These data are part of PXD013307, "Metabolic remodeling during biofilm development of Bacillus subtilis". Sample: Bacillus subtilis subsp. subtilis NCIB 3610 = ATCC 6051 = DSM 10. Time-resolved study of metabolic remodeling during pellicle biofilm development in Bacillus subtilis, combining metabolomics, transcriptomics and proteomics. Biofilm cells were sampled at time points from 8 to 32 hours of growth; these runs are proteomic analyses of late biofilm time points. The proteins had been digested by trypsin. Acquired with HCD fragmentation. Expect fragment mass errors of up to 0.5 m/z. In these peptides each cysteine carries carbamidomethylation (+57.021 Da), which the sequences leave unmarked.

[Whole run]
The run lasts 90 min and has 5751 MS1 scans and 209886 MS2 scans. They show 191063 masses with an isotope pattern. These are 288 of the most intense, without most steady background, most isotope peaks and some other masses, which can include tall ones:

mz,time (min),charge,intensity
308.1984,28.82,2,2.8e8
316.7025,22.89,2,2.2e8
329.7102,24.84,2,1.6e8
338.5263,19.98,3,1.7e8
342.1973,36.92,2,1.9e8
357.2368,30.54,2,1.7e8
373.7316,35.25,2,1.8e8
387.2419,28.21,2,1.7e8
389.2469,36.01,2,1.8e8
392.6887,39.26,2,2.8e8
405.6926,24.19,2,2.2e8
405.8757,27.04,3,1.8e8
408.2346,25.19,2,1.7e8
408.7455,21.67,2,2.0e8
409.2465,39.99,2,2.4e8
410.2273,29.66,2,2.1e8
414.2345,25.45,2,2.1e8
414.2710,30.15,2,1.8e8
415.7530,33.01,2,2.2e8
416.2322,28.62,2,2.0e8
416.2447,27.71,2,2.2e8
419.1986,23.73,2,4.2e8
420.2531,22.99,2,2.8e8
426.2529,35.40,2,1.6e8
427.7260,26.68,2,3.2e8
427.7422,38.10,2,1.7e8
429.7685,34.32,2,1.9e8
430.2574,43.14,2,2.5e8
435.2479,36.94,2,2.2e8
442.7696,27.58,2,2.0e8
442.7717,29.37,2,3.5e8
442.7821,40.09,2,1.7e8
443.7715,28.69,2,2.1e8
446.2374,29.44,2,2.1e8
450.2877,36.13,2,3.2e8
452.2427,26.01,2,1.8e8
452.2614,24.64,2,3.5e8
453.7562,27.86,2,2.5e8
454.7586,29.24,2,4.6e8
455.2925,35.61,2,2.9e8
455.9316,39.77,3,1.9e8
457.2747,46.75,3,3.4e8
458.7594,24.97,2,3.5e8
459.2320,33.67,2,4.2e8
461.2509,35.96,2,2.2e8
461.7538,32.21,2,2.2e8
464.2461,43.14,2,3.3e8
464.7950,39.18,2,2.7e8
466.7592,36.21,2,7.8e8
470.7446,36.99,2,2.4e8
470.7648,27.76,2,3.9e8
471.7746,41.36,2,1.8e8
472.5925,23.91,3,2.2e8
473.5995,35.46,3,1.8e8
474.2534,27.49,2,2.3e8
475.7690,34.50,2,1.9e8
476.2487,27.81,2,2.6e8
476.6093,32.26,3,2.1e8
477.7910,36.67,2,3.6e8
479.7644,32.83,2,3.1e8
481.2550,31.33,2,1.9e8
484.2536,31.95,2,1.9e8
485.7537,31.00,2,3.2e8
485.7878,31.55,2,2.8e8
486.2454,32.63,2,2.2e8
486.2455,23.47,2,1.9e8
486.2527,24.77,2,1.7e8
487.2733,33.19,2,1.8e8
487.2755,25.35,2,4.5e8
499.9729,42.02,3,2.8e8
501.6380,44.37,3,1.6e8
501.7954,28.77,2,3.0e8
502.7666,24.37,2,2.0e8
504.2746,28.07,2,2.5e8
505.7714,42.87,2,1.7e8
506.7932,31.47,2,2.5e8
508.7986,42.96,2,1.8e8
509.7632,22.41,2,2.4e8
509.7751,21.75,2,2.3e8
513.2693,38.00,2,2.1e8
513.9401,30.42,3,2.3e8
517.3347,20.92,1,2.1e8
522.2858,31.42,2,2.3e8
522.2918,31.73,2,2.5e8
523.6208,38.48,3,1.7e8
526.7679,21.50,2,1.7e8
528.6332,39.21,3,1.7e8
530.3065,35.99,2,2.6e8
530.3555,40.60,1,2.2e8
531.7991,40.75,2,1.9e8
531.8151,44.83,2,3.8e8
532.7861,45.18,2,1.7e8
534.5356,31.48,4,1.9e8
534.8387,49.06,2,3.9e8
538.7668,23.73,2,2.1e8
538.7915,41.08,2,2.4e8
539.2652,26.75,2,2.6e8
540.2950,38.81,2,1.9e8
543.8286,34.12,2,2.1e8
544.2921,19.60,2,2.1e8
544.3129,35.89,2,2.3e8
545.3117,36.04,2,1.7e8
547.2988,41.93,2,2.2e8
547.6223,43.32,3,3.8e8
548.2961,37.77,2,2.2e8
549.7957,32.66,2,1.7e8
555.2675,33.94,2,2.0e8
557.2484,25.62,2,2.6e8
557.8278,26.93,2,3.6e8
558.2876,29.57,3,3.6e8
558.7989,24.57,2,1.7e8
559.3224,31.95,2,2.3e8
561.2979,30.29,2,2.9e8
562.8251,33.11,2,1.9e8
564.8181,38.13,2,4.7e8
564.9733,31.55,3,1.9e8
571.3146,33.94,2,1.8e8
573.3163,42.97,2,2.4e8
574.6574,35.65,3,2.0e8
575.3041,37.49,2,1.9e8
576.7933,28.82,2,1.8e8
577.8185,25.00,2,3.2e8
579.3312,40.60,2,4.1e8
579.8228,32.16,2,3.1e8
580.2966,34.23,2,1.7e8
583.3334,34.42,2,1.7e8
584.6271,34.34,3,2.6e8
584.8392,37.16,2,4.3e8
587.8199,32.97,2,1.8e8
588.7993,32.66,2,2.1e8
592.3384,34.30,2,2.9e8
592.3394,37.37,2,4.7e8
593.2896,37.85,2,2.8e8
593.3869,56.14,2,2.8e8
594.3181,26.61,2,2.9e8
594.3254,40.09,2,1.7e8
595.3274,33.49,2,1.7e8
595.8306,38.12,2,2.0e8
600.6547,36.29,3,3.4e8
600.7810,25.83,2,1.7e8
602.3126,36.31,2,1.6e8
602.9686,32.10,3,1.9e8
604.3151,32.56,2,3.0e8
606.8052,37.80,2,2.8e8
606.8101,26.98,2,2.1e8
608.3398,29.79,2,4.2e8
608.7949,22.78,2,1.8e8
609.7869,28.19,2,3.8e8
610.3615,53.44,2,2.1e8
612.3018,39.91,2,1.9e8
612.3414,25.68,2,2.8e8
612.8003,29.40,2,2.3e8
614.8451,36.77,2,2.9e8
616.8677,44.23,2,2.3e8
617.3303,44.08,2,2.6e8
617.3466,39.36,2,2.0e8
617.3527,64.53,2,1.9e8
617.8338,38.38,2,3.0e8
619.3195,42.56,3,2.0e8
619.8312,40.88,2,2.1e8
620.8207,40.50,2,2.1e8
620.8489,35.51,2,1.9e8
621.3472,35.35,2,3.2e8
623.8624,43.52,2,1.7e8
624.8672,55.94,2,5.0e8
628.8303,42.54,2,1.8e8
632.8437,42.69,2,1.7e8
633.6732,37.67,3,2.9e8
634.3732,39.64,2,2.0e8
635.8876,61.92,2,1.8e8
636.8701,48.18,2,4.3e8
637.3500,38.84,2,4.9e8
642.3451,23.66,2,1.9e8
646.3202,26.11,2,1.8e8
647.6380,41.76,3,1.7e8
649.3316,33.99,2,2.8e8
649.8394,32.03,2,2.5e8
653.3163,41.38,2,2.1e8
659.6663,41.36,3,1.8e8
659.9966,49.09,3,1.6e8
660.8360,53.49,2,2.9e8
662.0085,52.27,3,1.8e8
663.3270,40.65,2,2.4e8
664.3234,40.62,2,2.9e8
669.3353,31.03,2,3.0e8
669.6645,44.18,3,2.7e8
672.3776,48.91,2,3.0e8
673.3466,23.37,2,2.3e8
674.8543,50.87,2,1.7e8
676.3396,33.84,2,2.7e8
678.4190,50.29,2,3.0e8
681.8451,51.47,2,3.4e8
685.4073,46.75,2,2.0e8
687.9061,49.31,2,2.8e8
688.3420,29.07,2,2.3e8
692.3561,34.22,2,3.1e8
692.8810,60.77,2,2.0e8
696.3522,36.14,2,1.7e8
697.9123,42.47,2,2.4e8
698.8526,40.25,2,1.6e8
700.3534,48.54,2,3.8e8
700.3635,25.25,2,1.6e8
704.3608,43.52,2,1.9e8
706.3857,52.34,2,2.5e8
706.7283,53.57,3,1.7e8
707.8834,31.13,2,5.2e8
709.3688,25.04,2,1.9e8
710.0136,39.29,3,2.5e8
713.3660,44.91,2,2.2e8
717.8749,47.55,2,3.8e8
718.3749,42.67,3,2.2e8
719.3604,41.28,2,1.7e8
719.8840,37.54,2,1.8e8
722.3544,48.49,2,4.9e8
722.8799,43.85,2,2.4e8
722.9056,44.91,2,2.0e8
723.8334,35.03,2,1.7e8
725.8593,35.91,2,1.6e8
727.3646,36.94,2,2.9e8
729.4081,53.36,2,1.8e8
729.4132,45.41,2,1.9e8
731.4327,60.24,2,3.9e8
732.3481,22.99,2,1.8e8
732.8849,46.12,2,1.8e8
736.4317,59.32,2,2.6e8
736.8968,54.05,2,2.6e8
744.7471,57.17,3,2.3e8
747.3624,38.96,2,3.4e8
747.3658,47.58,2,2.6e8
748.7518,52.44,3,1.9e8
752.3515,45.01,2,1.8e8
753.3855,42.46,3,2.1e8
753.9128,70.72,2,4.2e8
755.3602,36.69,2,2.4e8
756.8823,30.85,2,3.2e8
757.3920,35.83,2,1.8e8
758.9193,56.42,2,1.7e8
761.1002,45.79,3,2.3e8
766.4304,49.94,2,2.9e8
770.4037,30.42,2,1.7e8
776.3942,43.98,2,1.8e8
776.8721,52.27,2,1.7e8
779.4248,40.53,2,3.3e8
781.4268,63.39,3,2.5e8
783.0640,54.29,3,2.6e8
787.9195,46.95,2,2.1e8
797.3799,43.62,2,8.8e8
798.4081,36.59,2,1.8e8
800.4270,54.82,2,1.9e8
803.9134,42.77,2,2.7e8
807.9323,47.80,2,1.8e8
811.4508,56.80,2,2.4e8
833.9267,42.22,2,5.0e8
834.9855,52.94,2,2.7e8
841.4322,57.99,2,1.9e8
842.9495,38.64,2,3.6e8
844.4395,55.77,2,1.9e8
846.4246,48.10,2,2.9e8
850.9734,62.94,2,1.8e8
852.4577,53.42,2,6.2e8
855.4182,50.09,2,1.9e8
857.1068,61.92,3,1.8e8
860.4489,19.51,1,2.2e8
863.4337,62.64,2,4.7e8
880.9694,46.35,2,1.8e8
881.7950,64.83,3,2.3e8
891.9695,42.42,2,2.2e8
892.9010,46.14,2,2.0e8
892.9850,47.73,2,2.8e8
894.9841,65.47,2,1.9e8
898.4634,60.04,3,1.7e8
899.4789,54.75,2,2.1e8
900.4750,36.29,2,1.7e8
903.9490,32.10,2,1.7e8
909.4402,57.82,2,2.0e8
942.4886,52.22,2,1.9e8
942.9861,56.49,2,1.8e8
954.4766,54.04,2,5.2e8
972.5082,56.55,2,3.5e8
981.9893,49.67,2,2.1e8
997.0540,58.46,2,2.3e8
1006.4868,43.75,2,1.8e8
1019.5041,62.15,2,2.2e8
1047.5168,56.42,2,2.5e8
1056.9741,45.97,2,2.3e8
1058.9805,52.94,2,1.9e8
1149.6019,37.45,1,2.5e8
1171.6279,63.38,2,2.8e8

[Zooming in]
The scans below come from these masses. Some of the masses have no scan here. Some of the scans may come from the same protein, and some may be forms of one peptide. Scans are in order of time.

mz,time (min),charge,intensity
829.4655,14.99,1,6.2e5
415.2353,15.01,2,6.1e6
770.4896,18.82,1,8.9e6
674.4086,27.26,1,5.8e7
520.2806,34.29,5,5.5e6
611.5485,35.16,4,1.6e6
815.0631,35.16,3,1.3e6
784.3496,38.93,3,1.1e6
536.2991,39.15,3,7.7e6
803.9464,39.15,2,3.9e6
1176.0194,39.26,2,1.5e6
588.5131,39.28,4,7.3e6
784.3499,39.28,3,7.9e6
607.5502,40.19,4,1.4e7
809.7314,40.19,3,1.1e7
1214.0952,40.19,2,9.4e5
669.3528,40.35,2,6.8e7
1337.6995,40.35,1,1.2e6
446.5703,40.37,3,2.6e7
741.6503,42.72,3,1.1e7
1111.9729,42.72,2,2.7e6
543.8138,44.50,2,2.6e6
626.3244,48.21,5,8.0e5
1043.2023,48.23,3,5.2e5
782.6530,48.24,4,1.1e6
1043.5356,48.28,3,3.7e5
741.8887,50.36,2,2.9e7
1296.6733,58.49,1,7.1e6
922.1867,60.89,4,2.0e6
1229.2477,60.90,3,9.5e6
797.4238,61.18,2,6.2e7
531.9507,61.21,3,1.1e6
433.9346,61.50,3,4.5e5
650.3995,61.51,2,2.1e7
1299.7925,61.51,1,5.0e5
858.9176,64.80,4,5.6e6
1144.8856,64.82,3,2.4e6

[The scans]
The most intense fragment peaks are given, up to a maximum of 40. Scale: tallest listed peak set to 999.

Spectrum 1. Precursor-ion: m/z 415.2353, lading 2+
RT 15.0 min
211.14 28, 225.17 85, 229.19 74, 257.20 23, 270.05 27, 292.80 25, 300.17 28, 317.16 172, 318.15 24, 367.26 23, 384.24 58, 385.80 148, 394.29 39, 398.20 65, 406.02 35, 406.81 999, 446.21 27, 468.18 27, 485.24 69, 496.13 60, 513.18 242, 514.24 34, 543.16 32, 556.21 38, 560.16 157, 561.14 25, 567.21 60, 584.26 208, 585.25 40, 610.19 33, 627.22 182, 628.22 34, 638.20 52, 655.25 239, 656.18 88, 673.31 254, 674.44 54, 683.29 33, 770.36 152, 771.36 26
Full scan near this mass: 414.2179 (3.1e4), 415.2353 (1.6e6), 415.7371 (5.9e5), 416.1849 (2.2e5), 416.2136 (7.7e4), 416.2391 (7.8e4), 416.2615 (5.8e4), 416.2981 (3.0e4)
Interpretation: RINEAAR
Certainty: 99%
Alternatives: n/a
Protein: Uncharacterized protein YxjH (yxjH, P42319)
Labelled peaks: {"b2": 270.05, "y3-NH3": 300.17, "y3": 317.16, "b3-NH3": 367.26, "b3": 384.24, "y4": 446.21, "a4": 485.24, "b4-NH3": 496.13, "b4": 513.18, "b4 isotope": 514.24, "y5-NH3": 543.16, "y5": 560.16, "y5 isotope": 561.14, "b5-NH3": 567.21, "b5": 584.26, "b5 isotope": 585.25, "b6-NH3": 638.20, "b6": 655.25, "b6 isotope": 656.18, "y6": 673.31, "y6 isotope": 674.44}

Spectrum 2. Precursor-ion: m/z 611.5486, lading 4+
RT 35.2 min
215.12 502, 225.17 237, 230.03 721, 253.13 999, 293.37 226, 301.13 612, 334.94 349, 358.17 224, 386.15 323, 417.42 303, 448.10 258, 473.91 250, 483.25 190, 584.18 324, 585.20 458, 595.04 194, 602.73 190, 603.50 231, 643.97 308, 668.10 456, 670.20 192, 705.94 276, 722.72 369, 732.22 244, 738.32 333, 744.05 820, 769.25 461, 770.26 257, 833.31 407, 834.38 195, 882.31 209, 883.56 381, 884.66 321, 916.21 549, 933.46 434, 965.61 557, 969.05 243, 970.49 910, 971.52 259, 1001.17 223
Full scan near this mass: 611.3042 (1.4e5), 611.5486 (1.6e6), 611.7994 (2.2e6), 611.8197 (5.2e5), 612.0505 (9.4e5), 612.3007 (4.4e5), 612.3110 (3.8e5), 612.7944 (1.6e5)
Interpretation: TINDAVADRPDDLTITM[Oxidation]HICR
Certainty: 99%
Alternatives: n/a
Protein: Uncharacterized protein YxjH (yxjH, P42319)
Labelled peaks: {"b2": 215.12, "y4^2+": 293.37, "a3": 301.13, "y2": 334.94, "y3": 448.10, "y7^2+": 473.91, "y4": 585.20, "y16^3+": 643.97, "y18^3+": 705.94, "y5": 732.22, "y12^2+ or y19^3+": 744.05, "y6": 833.31, "y6 isotope": 834.38}

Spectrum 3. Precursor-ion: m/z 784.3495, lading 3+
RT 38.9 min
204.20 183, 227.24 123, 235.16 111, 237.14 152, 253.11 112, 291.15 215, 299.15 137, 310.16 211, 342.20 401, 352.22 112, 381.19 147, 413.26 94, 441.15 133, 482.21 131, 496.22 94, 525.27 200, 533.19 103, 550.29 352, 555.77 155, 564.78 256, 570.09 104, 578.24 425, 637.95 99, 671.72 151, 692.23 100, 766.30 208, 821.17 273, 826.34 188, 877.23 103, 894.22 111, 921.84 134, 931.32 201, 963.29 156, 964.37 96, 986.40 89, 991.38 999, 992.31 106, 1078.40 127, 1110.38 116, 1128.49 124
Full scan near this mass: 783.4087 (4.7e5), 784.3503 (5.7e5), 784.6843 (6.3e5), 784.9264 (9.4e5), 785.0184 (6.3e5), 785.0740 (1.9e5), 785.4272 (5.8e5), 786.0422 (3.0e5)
Interpretation: KGIYDDQEEYFHDMAQAYK
Certainty: 99%
Alternatives: n/a
Protein: Uncharacterized protein YxjH (yxjH, P42319)
Labelled peaks: {"b3": 299.15, "y2": 310.16, "y3": 381.19, "y8^2+": 482.21, "y9^2+": 555.77, "b6": 692.23, "y12^2+": 766.30, "y7": 826.34, "b15^2+": 921.84, "b8-H2O": 931.32, "y8": 963.29, "y8 isotope": 964.37, "b16^2+": 986.40, "b9": 1078.40, "y9": 1110.38}

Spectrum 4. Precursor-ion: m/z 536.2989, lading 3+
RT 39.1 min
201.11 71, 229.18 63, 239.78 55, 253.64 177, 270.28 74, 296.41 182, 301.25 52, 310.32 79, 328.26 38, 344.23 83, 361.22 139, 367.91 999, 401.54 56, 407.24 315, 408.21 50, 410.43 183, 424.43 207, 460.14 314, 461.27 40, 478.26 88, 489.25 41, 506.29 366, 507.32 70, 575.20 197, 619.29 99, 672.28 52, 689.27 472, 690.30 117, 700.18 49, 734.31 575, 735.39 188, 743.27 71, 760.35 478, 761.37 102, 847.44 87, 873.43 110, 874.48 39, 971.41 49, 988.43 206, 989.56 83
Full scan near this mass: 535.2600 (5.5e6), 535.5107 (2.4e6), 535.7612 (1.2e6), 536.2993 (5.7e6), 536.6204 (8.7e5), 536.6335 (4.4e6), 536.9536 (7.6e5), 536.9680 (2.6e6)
Interpretation: LRHVIDIANDVWR
Certainty: 99%
Alternatives: n/a
Protein: Uncharacterized protein YxjH (yxjH, P42319)
Labelled peaks: {"b4^2+": 253.64, "b2": 270.28, "b5^2+": 310.32, "y2": 361.22, "b6^2+": 367.91, "b3": 407.24, "b3 isotope": 408.21, "b7^2+": 424.43, "y3": 460.14, "y3 isotope": 461.27, "a4 or b12^3+": 478.26, "b4-NH3": 489.25, "b4": 506.29, "b4 isotope": 507.32, "y4": 575.20, "b5": 619.29, "y5-NH3": 672.28, "y5": 689.27, "y5 isotope": 690.30, "b6": 734.31, "b6 isotope": 735.39, "y6-NH3": 743.27, "y6": 760.35, "y6 isotope": 761.37, "b7": 847.44, "y7": 873.43, "y7 isotope": 874.48, "y8-NH3": 971.41, "y8": 988.43, "y8 isotope": 989.56}

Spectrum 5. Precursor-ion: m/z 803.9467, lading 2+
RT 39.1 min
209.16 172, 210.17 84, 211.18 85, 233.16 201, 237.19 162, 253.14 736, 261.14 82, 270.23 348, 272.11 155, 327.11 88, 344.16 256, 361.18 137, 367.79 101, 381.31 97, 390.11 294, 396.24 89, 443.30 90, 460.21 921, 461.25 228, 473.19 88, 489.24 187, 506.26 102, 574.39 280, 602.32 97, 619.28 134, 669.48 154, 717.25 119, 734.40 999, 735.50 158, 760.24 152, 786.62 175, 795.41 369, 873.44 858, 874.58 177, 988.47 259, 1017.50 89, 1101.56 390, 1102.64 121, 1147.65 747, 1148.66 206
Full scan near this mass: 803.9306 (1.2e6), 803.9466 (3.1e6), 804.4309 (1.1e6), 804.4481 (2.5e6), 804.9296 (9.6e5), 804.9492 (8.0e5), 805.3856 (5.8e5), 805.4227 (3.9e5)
The same neutral mass as scan 4, in a different charge state and at about the same time. The peaks in common include scan 4's b5, b6, b6^2+, y2, y3, y6, y7 and y8.
Interpretation: LRHVIDIANDVWR
Certainty: 99%
Alternatives: n/a
Protein: Uncharacterized protein YxjH (yxjH, P42319)
Labelled peaks: {"b2-NH3": 253.14, "b2": 270.23, "y2-NH3": 344.16, "y2": 361.18, "b6^2+": 367.79, "y3-NH3": 443.30, "y3": 460.21, "y3 isotope": 461.25, "b4-NH3": 489.24, "b4": 506.26, "b10^2+": 574.39, "b5-NH3": 602.32, "b5": 619.28, "y11^2+": 669.48, "b6": 734.40, "b6 isotope": 735.50, "y6": 760.24, "prec-H2O^2+": 795.41, "y7": 873.44, "y7 isotope": 874.58, "y8": 988.47, "y9": 1101.56, "y9 isotope": 1102.64, "b10": 1147.65, "b10 isotope": 1148.66}

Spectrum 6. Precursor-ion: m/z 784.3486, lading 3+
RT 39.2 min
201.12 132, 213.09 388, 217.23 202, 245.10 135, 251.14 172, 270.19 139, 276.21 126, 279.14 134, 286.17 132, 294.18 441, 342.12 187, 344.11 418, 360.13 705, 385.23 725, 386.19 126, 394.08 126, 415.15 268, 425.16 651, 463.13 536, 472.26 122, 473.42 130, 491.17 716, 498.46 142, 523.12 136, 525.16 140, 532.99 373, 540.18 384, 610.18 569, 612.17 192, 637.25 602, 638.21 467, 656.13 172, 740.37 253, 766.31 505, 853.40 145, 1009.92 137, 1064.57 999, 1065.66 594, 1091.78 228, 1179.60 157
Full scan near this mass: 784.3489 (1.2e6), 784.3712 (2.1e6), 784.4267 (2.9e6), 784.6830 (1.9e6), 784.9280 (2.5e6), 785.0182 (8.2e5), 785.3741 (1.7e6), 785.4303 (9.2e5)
Interpretation: GIYDDQEEYFHDMAQAYKK
Certainty: 60%
Alternatives: n/a
Protein: Uncharacterized protein YxjH (yxjH, P42319), if the peptide is right
Labelled peaks: {"y4-H2O": 491.17, "y5": 637.25, "y12^2+": 766.31, "y16^2+": 1009.92, "y9": 1091.78}

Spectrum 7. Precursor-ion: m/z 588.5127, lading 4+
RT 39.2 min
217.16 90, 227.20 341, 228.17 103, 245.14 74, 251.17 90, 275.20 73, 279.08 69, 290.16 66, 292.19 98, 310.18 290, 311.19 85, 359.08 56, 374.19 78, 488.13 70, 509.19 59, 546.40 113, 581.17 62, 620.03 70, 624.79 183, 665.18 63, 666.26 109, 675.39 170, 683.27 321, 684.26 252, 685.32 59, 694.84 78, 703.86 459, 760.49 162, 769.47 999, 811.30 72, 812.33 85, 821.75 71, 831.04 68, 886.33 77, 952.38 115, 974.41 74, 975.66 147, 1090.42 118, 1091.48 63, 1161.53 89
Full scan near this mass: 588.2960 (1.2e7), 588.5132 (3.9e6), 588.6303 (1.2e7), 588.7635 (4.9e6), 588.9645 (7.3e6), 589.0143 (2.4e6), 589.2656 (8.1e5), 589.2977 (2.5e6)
Interpretation: GIYDDQEEYFHDMAQAYKK
Certainty: 90%
Alternatives: n/a
Protein: Uncharacterized protein YxjH (yxjH, P42319)
Labelled peaks: {"y2": 275.20, "y4": 509.19, "y9^2+": 546.40, "y10^2+": 620.03, "b6-NH3": 675.39, "y15^2+": 952.38}

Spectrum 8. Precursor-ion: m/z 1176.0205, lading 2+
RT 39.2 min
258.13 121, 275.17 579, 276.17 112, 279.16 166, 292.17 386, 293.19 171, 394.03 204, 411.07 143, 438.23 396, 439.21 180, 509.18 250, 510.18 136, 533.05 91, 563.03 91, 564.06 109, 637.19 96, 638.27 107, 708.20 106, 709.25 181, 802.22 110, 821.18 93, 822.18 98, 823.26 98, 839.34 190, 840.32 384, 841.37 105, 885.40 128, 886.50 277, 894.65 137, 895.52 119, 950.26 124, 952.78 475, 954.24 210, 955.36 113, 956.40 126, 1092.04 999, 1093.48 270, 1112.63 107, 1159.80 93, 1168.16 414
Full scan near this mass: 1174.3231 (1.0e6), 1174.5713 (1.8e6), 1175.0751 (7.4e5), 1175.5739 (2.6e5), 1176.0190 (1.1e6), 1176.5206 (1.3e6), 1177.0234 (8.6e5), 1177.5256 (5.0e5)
Interpretation: GIYDDQEEYFHDMAQAYKK
Certainty: 99%
Alternatives: n/a
Protein: Uncharacterized protein YxjH (yxjH, P42319)
Labelled peaks: {"y2-NH3": 258.13, "y2": 275.17, "y3": 438.23, "y4": 509.18, "b5": 564.06, "y5": 637.19, "y6": 708.20, "b7": 821.18, "y7": 839.34, "b8": 950.26, "y8": 954.24, "y8 isotope": 955.36}

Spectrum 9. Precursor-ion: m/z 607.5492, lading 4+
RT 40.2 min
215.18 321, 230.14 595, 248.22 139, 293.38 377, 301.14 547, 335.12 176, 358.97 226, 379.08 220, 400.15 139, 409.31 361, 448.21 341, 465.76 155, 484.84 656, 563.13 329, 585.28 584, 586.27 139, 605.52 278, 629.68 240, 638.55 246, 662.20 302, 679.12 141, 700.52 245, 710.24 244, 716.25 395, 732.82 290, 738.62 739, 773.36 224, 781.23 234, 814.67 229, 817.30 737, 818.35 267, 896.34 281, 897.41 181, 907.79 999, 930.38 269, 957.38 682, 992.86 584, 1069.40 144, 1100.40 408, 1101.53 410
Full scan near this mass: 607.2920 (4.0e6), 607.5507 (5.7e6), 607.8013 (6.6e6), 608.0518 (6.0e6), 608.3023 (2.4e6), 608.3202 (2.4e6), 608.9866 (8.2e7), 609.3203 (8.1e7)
Compared with scan 2, the neutral mass is about 16.00 Da lighter. The peaks in common include scan 2's b2, y2, y3, y4 and y4^2+. Shifted by that mass, divided by the ion's charge: that scan's y5 to 716.25, y6 to 817.30, y7^2+ to 465.76, y16^3+ to 638.55, y18^3+ to 700.52.
Interpretation: TINDAVADRPDDLTITMHICR
Certainty: 99%
Alternatives: n/a
Protein: Uncharacterized protein YxjH (yxjH, P42319)
Labelled peaks: {"b2": 215.18, "y4^2+": 293.38, "a3": 301.14, "y2": 335.12, "y5^2+": 358.97, "y6^2+": 409.31, "y3": 448.21, "y7^2+": 465.76, "y4": 585.28, "y4 isotope": 586.27, "y15^3+": 605.52, "y16^3+": 638.55, "y17^3+": 662.20, "y18^3+": 700.52, "y5": 716.25, "y19^3+": 738.62, "y13^2+": 814.67, "y6": 817.30, "y6 isotope": 818.35, "y15^2+": 907.79, "y7": 930.38, "y16^2+": 957.38, "y17^2+": 992.86}

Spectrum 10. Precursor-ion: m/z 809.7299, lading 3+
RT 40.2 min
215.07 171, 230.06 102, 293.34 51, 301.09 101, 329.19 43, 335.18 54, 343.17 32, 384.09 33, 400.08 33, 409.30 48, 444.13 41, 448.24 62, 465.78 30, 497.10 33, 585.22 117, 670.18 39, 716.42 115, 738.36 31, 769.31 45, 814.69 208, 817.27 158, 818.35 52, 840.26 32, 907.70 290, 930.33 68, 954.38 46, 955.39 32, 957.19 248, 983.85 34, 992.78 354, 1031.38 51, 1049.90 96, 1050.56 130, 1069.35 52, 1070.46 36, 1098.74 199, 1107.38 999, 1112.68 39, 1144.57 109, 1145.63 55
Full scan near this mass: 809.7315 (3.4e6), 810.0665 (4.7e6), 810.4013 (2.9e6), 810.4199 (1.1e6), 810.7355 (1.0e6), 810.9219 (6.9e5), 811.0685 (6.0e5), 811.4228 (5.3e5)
The same neutral mass as scan 9, in a different charge state and at about the same time. The peaks in common include that scan's y6^2+, y7, y7^2+, y13^2+, y15^2+, y16^2+, y17^2+ and y19^3+.
Interpretation: TINDAVADRPDDLTITMHICR
Certainty: 99%
Alternatives: n/a
Protein: Uncharacterized protein YxjH (yxjH, P42319)
Labelled peaks: {"b2": 215.07, "y4^2+": 293.34, "a3": 301.09, "b3": 329.19, "y2": 335.18, "y6^2+": 409.30, "b4": 444.13, "y3": 448.24, "y7^2+": 465.78, "b5-H2O": 497.10, "y4": 585.22, "y5": 716.42, "y19^3+": 738.36, "y13^2+": 814.69, "y6": 817.27, "y6 isotope": 818.35, "y15^2+": 907.70, "y7": 930.33, "y16^2+": 957.19, "y17^2+": 992.78, "y8": 1031.38, "y18^2+": 1049.90, "y19^2+": 1107.38, "y9": 1144.57, "y9 isotope": 1145.63}

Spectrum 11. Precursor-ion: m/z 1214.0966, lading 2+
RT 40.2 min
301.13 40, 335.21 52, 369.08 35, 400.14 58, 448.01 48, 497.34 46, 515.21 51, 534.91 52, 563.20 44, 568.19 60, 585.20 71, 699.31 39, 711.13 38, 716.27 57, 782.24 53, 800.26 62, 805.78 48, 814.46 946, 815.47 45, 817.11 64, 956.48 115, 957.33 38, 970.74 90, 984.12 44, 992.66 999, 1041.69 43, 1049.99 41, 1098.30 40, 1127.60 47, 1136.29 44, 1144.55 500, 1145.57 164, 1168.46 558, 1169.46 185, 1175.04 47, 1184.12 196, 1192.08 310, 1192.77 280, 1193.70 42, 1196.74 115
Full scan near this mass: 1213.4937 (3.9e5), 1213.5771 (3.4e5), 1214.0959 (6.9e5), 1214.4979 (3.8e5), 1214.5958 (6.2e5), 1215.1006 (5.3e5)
Same neutral mass as scan 10, in a different charge state and at about the same time. Shared peaks include scan 10's y2, y4, y5, y9, y13^2+, y17^2+ and y18^2+.
Interpretation: TINDAVADRPDDLTITMHICR
Certainty: 99%
Alternatives: n/a
Protein: Uncharacterized protein YxjH (yxjH, P42319)
Labelled peaks: {"a3": 301.13, "y2": 335.21, "b5": 515.21, "y4-NH3": 568.19, "y4": 585.20, "y5": 716.27, "b8-H2O": 782.24, "y13^2+": 814.46, "b9": 956.48, "b9 isotope": 957.33, "y17^2+": 992.66, "y18^2+": 1049.99, "y9": 1144.55, "y9 isotope": 1145.57, "b11": 1168.46, "b11 isotope": 1169.46}

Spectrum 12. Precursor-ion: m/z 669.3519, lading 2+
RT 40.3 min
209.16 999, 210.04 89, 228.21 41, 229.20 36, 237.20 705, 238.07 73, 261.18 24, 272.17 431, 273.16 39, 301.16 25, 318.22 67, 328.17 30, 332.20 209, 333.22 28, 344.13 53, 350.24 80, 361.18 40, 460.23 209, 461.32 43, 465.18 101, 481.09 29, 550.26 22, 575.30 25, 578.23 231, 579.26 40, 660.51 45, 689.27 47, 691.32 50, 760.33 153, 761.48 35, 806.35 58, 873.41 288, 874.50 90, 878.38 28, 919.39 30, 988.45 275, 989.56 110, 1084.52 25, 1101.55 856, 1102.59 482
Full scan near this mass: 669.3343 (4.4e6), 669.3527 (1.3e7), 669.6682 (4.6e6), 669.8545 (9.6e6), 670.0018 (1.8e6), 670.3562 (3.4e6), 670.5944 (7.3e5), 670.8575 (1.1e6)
Compared with scan 4, the neutral mass is about 269.19 Da lighter. Shared peaks include scan 4's y2, y3, y4, y5, y6, y7 and y8. Moved by the same mass: scan 4's b4 to 237.20 (b2 here), b5 to 350.24 (b3 here), b6 to 465.18 (b4 here), b7 to 578.23 (b5 here).
Interpretation: HVIDIANDVWR
Certainty: 99%
Alternatives: n/a
Protein: Uncharacterized protein YxjH (yxjH, P42319)
Labelled peaks: {"a2": 209.16, "b2": 237.20, "b3-H2O": 332.20, "y2-NH3": 344.13, "b3": 350.24, "y2": 361.18, "y3": 460.23, "y3 isotope": 461.32, "b4": 465.18, "a5": 550.26, "y4": 575.30, "b5": 578.23, "b5 isotope": 579.26, "prec-H2O^2+": 660.51, "y5": 689.27, "y6": 760.33, "y6 isotope": 761.48, "y7": 873.41, "y7 isotope": 874.50, "b8": 878.38, "y8": 988.45, "y8 isotope": 989.56, "y9-NH3": 1084.52, "y9": 1101.55, "y9 isotope": 1102.59}

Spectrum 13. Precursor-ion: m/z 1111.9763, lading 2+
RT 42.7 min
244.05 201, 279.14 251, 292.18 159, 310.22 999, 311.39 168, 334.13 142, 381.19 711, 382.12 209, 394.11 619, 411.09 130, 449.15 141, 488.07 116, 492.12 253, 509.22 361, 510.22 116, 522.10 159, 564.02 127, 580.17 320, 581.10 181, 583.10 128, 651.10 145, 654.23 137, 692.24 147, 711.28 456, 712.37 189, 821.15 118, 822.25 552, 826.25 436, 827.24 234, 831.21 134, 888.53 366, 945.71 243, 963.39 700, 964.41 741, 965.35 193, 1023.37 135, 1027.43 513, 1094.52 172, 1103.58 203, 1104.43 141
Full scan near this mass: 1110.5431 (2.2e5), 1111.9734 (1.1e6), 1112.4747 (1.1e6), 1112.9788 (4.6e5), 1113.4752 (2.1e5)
Relative to scan 8, the neutral mass is about 128.09 Da lighter. The peaks in common include that scan's b7. Moved by the same mass: that scan's y3 to 310.22 (y2 here), y4 to 381.19 (y3 here), y5 to 509.22 (y4 here), y6 to 580.17 (y5 here), y7 to 711.28 (y6 here).
Interpretation: GIYDDQEEYFHDMAQAYK
Certainty: 99%
Alternatives: n/a
Protein: Uncharacterized protein YxjH (yxjH, P42319)
Labelled peaks: {"y2-H2O": 292.18, "y2": 310.22, "b3": 334.13, "y3": 381.19, "y3 isotope": 382.12, "b4": 449.15, "y4-NH3": 492.12, "y4": 509.22, "y4 isotope": 510.22, "y5": 580.17, "b6": 692.24, "y6": 711.28, "y6 isotope": 712.37, "b7": 821.15, "b13^2+": 822.25, "y7": 826.25, "y7 isotope": 827.24, "y8": 963.39}

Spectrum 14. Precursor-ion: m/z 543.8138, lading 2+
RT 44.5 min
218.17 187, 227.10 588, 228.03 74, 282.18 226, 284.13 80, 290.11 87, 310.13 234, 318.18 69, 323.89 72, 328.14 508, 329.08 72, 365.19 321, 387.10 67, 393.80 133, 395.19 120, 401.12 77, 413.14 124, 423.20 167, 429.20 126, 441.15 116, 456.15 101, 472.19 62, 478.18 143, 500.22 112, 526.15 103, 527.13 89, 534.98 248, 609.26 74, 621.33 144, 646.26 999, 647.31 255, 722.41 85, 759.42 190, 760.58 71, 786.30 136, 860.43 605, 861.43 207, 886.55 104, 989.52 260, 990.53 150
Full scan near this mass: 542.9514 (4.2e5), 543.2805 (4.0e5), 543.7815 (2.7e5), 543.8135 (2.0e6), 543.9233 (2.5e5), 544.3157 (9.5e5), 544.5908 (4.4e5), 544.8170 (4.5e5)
Interpretation: PETLPAIFAK
Certainty: 99%
Alternatives: n/a
Protein: Uncharacterized protein YxjH (yxjH, P42319)
Labelled peaks: {"y2": 218.17, "b2": 227.10, "b3-H2O": 310.13, "y6^2+": 323.89, "b3": 328.14, "y3": 365.19, "a4": 413.14, "b4-H2O": 423.20, "b4": 441.15, "y4": 478.18, "prec-H2O^2+": 534.98, "b6": 609.26, "y6": 646.26, "y6 isotope": 647.31, "b7": 722.41, "y7": 759.42, "y7 isotope": 760.58, "y8": 860.43, "y8 isotope": 861.43, "y9": 989.52, "y9 isotope": 990.53}

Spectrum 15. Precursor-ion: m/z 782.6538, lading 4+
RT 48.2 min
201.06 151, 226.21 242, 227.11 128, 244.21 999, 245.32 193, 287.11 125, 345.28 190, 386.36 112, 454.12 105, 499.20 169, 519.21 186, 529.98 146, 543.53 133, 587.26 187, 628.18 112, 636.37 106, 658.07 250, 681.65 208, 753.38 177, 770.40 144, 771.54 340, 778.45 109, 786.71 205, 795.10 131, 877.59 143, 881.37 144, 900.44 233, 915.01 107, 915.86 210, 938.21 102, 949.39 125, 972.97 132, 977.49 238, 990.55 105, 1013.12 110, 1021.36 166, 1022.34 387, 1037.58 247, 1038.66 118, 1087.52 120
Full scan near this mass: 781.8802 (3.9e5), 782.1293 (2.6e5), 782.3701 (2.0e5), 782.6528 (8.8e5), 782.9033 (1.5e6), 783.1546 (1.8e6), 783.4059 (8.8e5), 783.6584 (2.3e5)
Interpretation: VTGKLDFTSHPALGDYQFLHEIAGNATPK
Certainty: 99%
Alternatives: n/a
Protein: Uncharacterized protein YxjH (yxjH, P42319)
Labelled peaks: {"b2": 201.06, "y2-H2O": 226.21, "y2": 244.21, "y3": 345.28, "y8^2+ or b4": 386.36, "b5": 499.20, "y10^2+": 519.21, "y6": 587.26, "y7": 658.07, "y19^3+": 681.65, "y8-H2O": 753.38, "b15^2+": 770.40, "y8": 771.54, "prec-H2O^4+": 778.45, "y14^2+": 795.10, "y16^2+": 881.37, "y9": 900.44, "y25^3+": 915.01, "b17^2+": 915.86, "b9": 949.39, "y18^2+": 972.97, "y19^2+": 1021.36, "y10": 1037.58, "y10 isotope": 1038.66}

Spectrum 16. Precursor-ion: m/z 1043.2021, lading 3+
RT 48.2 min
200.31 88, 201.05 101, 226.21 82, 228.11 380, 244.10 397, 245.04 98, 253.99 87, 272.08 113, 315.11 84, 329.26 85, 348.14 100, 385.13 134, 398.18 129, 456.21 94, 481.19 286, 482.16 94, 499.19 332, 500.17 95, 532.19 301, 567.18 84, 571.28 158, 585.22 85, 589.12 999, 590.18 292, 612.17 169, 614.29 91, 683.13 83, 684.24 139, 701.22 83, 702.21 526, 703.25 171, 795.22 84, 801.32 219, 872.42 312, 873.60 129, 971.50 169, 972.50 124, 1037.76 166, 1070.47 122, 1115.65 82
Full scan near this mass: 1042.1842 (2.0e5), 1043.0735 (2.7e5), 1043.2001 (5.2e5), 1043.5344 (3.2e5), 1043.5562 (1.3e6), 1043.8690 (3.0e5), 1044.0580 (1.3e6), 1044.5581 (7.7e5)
Same neutral mass as scan 15, in a different charge state and at about the same time. The peaks in common include scan 15's b2, b5, y2 and y14^2+.
Interpretation: VTGKLDFTSHPALGDYQFLHEIAGNATPK
Certainty: 90%
Alternatives: n/a
Protein: Uncharacterized protein YxjH (yxjH, P42319)
Labelled peaks: {"b2": 201.05, "y2": 244.10, "y4-H2O": 398.18, "b5-H2O": 481.19, "b5-H2O isotope": 482.16, "b5": 499.19, "b5 isotope": 500.17, "b6": 614.29, "b13^2+": 684.24, "y14^2+": 795.22}

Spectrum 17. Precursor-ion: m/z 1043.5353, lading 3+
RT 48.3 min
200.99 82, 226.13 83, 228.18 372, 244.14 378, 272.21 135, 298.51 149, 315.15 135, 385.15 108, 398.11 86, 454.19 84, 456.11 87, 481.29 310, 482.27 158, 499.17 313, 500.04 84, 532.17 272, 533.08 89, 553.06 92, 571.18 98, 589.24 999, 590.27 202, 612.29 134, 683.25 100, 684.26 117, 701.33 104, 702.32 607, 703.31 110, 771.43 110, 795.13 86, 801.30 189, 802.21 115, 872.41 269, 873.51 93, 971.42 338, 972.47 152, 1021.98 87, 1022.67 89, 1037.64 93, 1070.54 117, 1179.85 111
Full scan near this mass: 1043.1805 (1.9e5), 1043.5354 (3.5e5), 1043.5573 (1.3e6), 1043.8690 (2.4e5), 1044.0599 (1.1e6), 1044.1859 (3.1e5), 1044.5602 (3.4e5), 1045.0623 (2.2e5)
Interpretation: VTGKLDFTSHPALGDYQFLHEIAGNATPK with an M+1 precursor
Certainty: 85%
Alternatives: n/a
Protein: Uncharacterized protein YxjH (yxjH, P42319)
Labelled peaks: {"b2": 200.99, "y2-H2O": 226.13, "y2": 244.14, "b5-H2O": 481.29, "b5": 499.17, "b5 isotope": 500.04, "b13^2+": 684.26, "y8": 771.43, "y14^2+": 795.13, "y19^2+": 1021.98}

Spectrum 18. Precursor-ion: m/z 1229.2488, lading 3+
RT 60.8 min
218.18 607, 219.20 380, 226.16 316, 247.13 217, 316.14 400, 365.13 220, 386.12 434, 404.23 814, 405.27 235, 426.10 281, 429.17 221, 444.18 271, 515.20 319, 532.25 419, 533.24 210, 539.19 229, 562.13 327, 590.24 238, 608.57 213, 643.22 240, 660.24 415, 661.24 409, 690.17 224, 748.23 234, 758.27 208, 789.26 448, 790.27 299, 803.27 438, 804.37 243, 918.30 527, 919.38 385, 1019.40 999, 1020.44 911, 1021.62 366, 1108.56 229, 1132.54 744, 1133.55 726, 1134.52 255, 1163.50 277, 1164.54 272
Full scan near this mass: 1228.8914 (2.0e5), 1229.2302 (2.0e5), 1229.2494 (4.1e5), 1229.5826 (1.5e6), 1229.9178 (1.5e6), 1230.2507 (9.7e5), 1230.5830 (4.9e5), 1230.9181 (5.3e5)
Interpretation: FVSLDQLCLSPQCGFASTEEGNLLTEEQQWAK
Certainty: 90%
Alternatives: n/a
Protein: Uncharacterized protein YxjH (yxjH, P42319)
Labelled peaks: {"y2": 218.18, "b2": 247.13, "b3-H2O": 316.14, "y3-H2O": 386.12, "y3": 404.23, "y3 isotope": 405.27, "b4-H2O": 429.17, "y4": 532.25, "b5": 562.13, "y5-NH3": 643.22, "y5": 660.24, "b6": 690.17, "y6": 789.26, "b7": 803.27, "b7 isotope": 804.37, "y7": 918.30, "y7 isotope": 919.38, "y8": 1019.40, "y9": 1132.54, "b10": 1163.50}

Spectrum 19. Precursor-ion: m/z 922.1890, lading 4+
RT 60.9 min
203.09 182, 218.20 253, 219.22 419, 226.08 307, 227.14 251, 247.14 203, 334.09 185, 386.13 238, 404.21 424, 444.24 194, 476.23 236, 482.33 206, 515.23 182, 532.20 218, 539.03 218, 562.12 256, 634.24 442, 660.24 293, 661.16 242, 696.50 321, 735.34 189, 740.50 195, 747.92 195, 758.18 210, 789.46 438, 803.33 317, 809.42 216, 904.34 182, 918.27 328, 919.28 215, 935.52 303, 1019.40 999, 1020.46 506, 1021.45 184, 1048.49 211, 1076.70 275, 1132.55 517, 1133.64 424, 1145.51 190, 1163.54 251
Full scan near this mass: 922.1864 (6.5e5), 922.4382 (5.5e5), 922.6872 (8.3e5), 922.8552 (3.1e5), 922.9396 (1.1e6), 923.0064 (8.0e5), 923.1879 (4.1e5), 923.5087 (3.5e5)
Same neutral mass as scan 18, in a different charge state and at about the same time. Shared peaks include that scan's y2, y3, y4, y5, y6, y7, y8 and y9.
Interpretation: FVSLDQLCLSPQCGFASTEEGNLLTEEQQWAK
Certainty: 90%
Alternatives: n/a
Protein: Uncharacterized protein YxjH (yxjH, P42319)
Labelled peaks: {"y2": 218.20, "a2": 219.22, "b2": 247.14, "b3": 334.09, "y3-H2O": 386.13, "y3": 404.21, "b8^2+": 482.33, "y4-NH3": 515.23, "y4": 532.20, "b5": 562.12, "y5": 660.24, "y6": 789.46, "b7": 803.33, "y7": 918.27, "y7 isotope": 919.28, "y8": 1019.40, "y8 isotope": 1020.46, "a9": 1048.49, "b9": 1076.70, "y9": 1132.55, "y9 isotope": 1133.64, "b10-H2O": 1145.51, "b10": 1163.54}

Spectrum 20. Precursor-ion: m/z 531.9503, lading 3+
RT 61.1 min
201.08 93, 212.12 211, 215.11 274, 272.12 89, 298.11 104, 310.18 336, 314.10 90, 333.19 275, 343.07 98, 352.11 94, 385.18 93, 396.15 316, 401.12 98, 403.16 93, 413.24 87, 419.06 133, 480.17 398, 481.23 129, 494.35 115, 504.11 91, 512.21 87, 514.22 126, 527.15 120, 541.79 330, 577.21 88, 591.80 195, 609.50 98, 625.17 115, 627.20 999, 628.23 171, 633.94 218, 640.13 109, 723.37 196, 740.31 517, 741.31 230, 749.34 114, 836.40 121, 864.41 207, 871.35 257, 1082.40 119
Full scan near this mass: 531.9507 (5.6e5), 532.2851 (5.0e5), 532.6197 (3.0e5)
Interpretation: LTIPSPNMLFFGEK
Certainty: 99%
Alternatives: n/a
Protein: Uncharacterized protein YxjH (yxjH, P42319)
Labelled peaks: {"b2": 215.11, "b3-H2O": 310.18, "y5^2+": 314.10, "y3": 333.19, "y4": 480.17, "y4 isotope": 481.23, "b5": 512.21, "y9^2+": 541.79, "y5": 627.20, "y5 isotope": 628.23, "y11^2+": 633.94, "b7": 723.37, "y6": 740.31, "y6 isotope": 741.31, "b8-H2O": 836.40, "y7": 871.35, "y9": 1082.40}

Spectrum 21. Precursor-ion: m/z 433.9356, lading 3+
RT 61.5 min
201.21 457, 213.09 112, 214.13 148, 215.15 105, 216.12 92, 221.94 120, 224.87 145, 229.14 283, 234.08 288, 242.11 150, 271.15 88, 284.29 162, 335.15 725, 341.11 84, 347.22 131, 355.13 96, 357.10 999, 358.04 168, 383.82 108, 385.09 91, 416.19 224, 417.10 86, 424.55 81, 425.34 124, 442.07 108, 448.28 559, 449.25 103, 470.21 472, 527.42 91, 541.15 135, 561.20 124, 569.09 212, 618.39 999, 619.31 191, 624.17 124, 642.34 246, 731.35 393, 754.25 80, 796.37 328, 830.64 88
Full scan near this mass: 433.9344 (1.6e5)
Interpretation: DLQIVLGLITSK
Certainty: 99%
Alternatives: n/a
Protein: Uncharacterized protein YxjH (yxjH, P42319)
Labelled peaks: {"a2": 201.21, "y4^2+": 224.87, "b2": 229.14, "y2": 234.08, "y3": 335.15, "b3": 357.10, "b3 isotope": 358.04, "y8^2+": 416.19, "y4": 448.28, "y4 isotope": 449.25, "b4": 470.21, "y5": 561.20, "y6": 618.39, "y6 isotope": 619.31, "y7": 731.35, "y8": 830.64}

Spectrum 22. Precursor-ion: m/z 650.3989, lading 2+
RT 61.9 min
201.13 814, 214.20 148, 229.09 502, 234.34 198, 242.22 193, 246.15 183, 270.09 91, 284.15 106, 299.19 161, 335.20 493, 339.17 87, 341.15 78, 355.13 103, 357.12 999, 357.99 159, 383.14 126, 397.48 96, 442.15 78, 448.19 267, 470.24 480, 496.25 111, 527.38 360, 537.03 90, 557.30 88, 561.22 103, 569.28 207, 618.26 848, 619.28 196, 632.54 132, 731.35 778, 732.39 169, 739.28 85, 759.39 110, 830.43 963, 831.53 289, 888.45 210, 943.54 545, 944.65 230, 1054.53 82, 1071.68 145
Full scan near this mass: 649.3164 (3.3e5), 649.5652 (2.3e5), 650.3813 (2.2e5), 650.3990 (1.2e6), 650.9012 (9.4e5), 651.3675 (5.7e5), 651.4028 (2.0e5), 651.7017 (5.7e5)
The same neutral mass as scan 21, at another charge and at about the same time. Recurring here: that scan's b3, b4, y3, y4, y5, y6, y7 and y8.
Interpretation: DLQIVLGLITSK
Certainty: 99%
Alternatives: n/a
Protein: Uncharacterized protein YxjH (yxjH, P42319)
Labelled peaks: {"a2": 201.13, "b2": 229.09, "y3": 335.20, "b3-H2O": 339.17, "b3": 357.12, "b3 isotope": 357.99, "a4": 442.15, "y4": 448.19, "b4": 470.24, "y5": 561.22, "b5": 569.28, "y6": 618.26, "y6 isotope": 619.28, "y7": 731.35, "y7 isotope": 732.39, "b7": 739.28, "y8": 830.43, "y8 isotope": 831.53, "y9": 943.54, "y9 isotope": 944.65, "y10-NH3": 1054.53, "y10": 1071.68}

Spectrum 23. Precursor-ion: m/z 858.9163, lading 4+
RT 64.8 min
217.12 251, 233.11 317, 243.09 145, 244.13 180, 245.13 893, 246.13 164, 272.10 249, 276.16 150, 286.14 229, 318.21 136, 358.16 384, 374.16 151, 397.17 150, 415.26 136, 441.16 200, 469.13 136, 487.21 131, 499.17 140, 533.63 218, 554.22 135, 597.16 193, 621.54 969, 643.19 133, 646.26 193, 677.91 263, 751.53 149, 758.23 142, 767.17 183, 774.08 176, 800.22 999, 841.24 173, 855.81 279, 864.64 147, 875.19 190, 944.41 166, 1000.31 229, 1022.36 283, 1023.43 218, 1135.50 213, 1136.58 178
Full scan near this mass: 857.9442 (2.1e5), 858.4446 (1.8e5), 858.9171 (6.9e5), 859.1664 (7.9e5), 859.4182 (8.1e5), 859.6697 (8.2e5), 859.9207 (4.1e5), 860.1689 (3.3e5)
Interpretation: SWWHYDFLEGLDGVEPFIPAEGIQFHNTK
Certainty: 99%
Alternatives: n/a
Protein: Uncharacterized protein YxjH (yxjH, P42319)
Labelled peaks: {"y4": 499.17, "y14^3+": 533.63, "b4": 597.16, "y11^2+": 621.54, "y5": 646.26, "y12^2+": 677.91, "y13^2+": 751.53, "y14^2+": 800.22, "y15^2+": 864.64, "b6": 875.19, "y8": 944.41, "y18^2+": 1000.31, "b7": 1022.36, "b7 isotope": 1023.43, "b8": 1135.50, "b8 isotope": 1136.58}

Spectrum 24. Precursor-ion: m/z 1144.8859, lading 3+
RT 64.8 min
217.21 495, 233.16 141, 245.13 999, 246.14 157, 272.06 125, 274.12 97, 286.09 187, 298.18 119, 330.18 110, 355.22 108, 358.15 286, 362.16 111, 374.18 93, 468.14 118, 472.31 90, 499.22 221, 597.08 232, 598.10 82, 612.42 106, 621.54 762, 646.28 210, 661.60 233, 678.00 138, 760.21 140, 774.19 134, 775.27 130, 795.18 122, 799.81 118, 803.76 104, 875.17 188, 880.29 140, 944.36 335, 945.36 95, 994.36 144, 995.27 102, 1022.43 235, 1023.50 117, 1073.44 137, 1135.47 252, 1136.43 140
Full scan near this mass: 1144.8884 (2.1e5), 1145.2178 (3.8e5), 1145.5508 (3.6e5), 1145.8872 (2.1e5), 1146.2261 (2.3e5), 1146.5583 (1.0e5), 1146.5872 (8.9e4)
Same neutral mass as scan 23, at another charge and at about the same time. Shared peaks include scan 23's b7, b8, y4, y5, y8, y11^2+, y12^2+ and y14^2+.
Interpretation: SWWHYDFLEGLDGVEPFIPAEGIQFHNTK
Certainty: 99%
Alternatives: n/a
Protein: Uncharacterized protein YxjH (yxjH, P42319)
Labelled peaks: {"b2": 274.12, "y3": 362.16, "y4": 499.22, "b4": 597.08, "b4 isotope": 598.10, "y11^2+": 621.54, "y5": 646.28, "y12^2+": 678.00, "b5": 760.21, "y6": 774.19, "y14^2+": 799.81, "b13^2+": 803.76, "b6": 875.17, "y8": 944.36, "y8 isotope": 945.36, "a7": 994.36, "b7": 1022.43, "b7 isotope": 1023.50, "y9": 1073.44, "b8": 1135.47, "b8 isotope": 1136.43}

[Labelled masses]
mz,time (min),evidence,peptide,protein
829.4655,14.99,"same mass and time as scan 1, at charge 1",RINEAAR,yxjH
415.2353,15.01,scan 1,RINEAAR,yxjH
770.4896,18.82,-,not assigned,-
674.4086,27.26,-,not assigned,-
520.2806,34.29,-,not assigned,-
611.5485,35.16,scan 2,TINDAVADRPDDLTITM[Oxidation]HICR,yxjH
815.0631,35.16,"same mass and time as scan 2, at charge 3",TINDAVADRPDDLTITM[Oxidation]HICR,yxjH
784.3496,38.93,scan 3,KGIYDDQEEYFHDMAQAYK,yxjH
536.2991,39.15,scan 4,LRHVIDIANDVWR,yxjH
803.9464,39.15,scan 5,LRHVIDIANDVWR,yxjH
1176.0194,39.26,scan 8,GIYDDQEEYFHDMAQAYKK,yxjH
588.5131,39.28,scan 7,GIYDDQEEYFHDMAQAYKK,yxjH
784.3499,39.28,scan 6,GIYDDQEEYFHDMAQAYKK (uncertain),"yxjH, if the peptide is right"
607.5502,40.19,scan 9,TINDAVADRPDDLTITMHICR,yxjH
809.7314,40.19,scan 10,TINDAVADRPDDLTITMHICR,yxjH
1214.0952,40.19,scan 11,TINDAVADRPDDLTITMHICR,yxjH
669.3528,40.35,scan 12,HVIDIANDVWR,yxjH
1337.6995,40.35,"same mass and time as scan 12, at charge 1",HVIDIANDVWR,yxjH
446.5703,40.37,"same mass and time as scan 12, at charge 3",HVIDIANDVWR,yxjH
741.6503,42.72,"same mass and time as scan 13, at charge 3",GIYDDQEEYFHDMAQAYK,yxjH
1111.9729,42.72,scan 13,GIYDDQEEYFHDMAQAYK,yxjH
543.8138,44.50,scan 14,PETLPAIFAK,yxjH
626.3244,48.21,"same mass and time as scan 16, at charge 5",VTGKLDFTSHPALGDYQFLHEIAGNATPK,yxjH
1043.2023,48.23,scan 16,VTGKLDFTSHPALGDYQFLHEIAGNATPK,yxjH
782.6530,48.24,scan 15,VTGKLDFTSHPALGDYQFLHEIAGNATPK,yxjH
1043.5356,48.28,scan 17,VTGKLDFTSHPALGDYQFLHEIAGNATPK with an M+1 precursor,yxjH
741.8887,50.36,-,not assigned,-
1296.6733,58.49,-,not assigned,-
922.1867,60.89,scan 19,FVSLDQLCLSPQCGFASTEEGNLLTEEQQWAK,yxjH
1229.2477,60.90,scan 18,FVSLDQLCLSPQCGFASTEEGNLLTEEQQWAK,yxjH
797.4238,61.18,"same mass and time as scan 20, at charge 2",LTIPSPNMLFFGEK,yxjH
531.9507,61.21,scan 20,LTIPSPNMLFFGEK,yxjH
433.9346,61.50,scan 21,DLQIVLGLITSK,yxjH
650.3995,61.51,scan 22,DLQIVLGLITSK,yxjH
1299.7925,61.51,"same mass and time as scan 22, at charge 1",DLQIVLGLITSK,yxjH
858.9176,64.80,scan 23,SWWHYDFLEGLDGVEPFIPAEGIQFHNTK,yxjH
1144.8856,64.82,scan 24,SWWHYDFLEGLDGVEPFIPAEGIQFHNTK,yxjH

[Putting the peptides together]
- Scans 1, 2, 3, 4, 5, 7, 8, 9, 10, 11, 12, 13, 14, 15, 16, 17, 18, 19, 20, 21, 22, 23 and 24: 13 peptides of Uncharacterized protein YxjH (yxjH, P42319). These scans cover residues 82-110, 118-160, 163-182, 221-251, 302-313 and 326-377 of its 377 residues. Scan 6 may belong here too.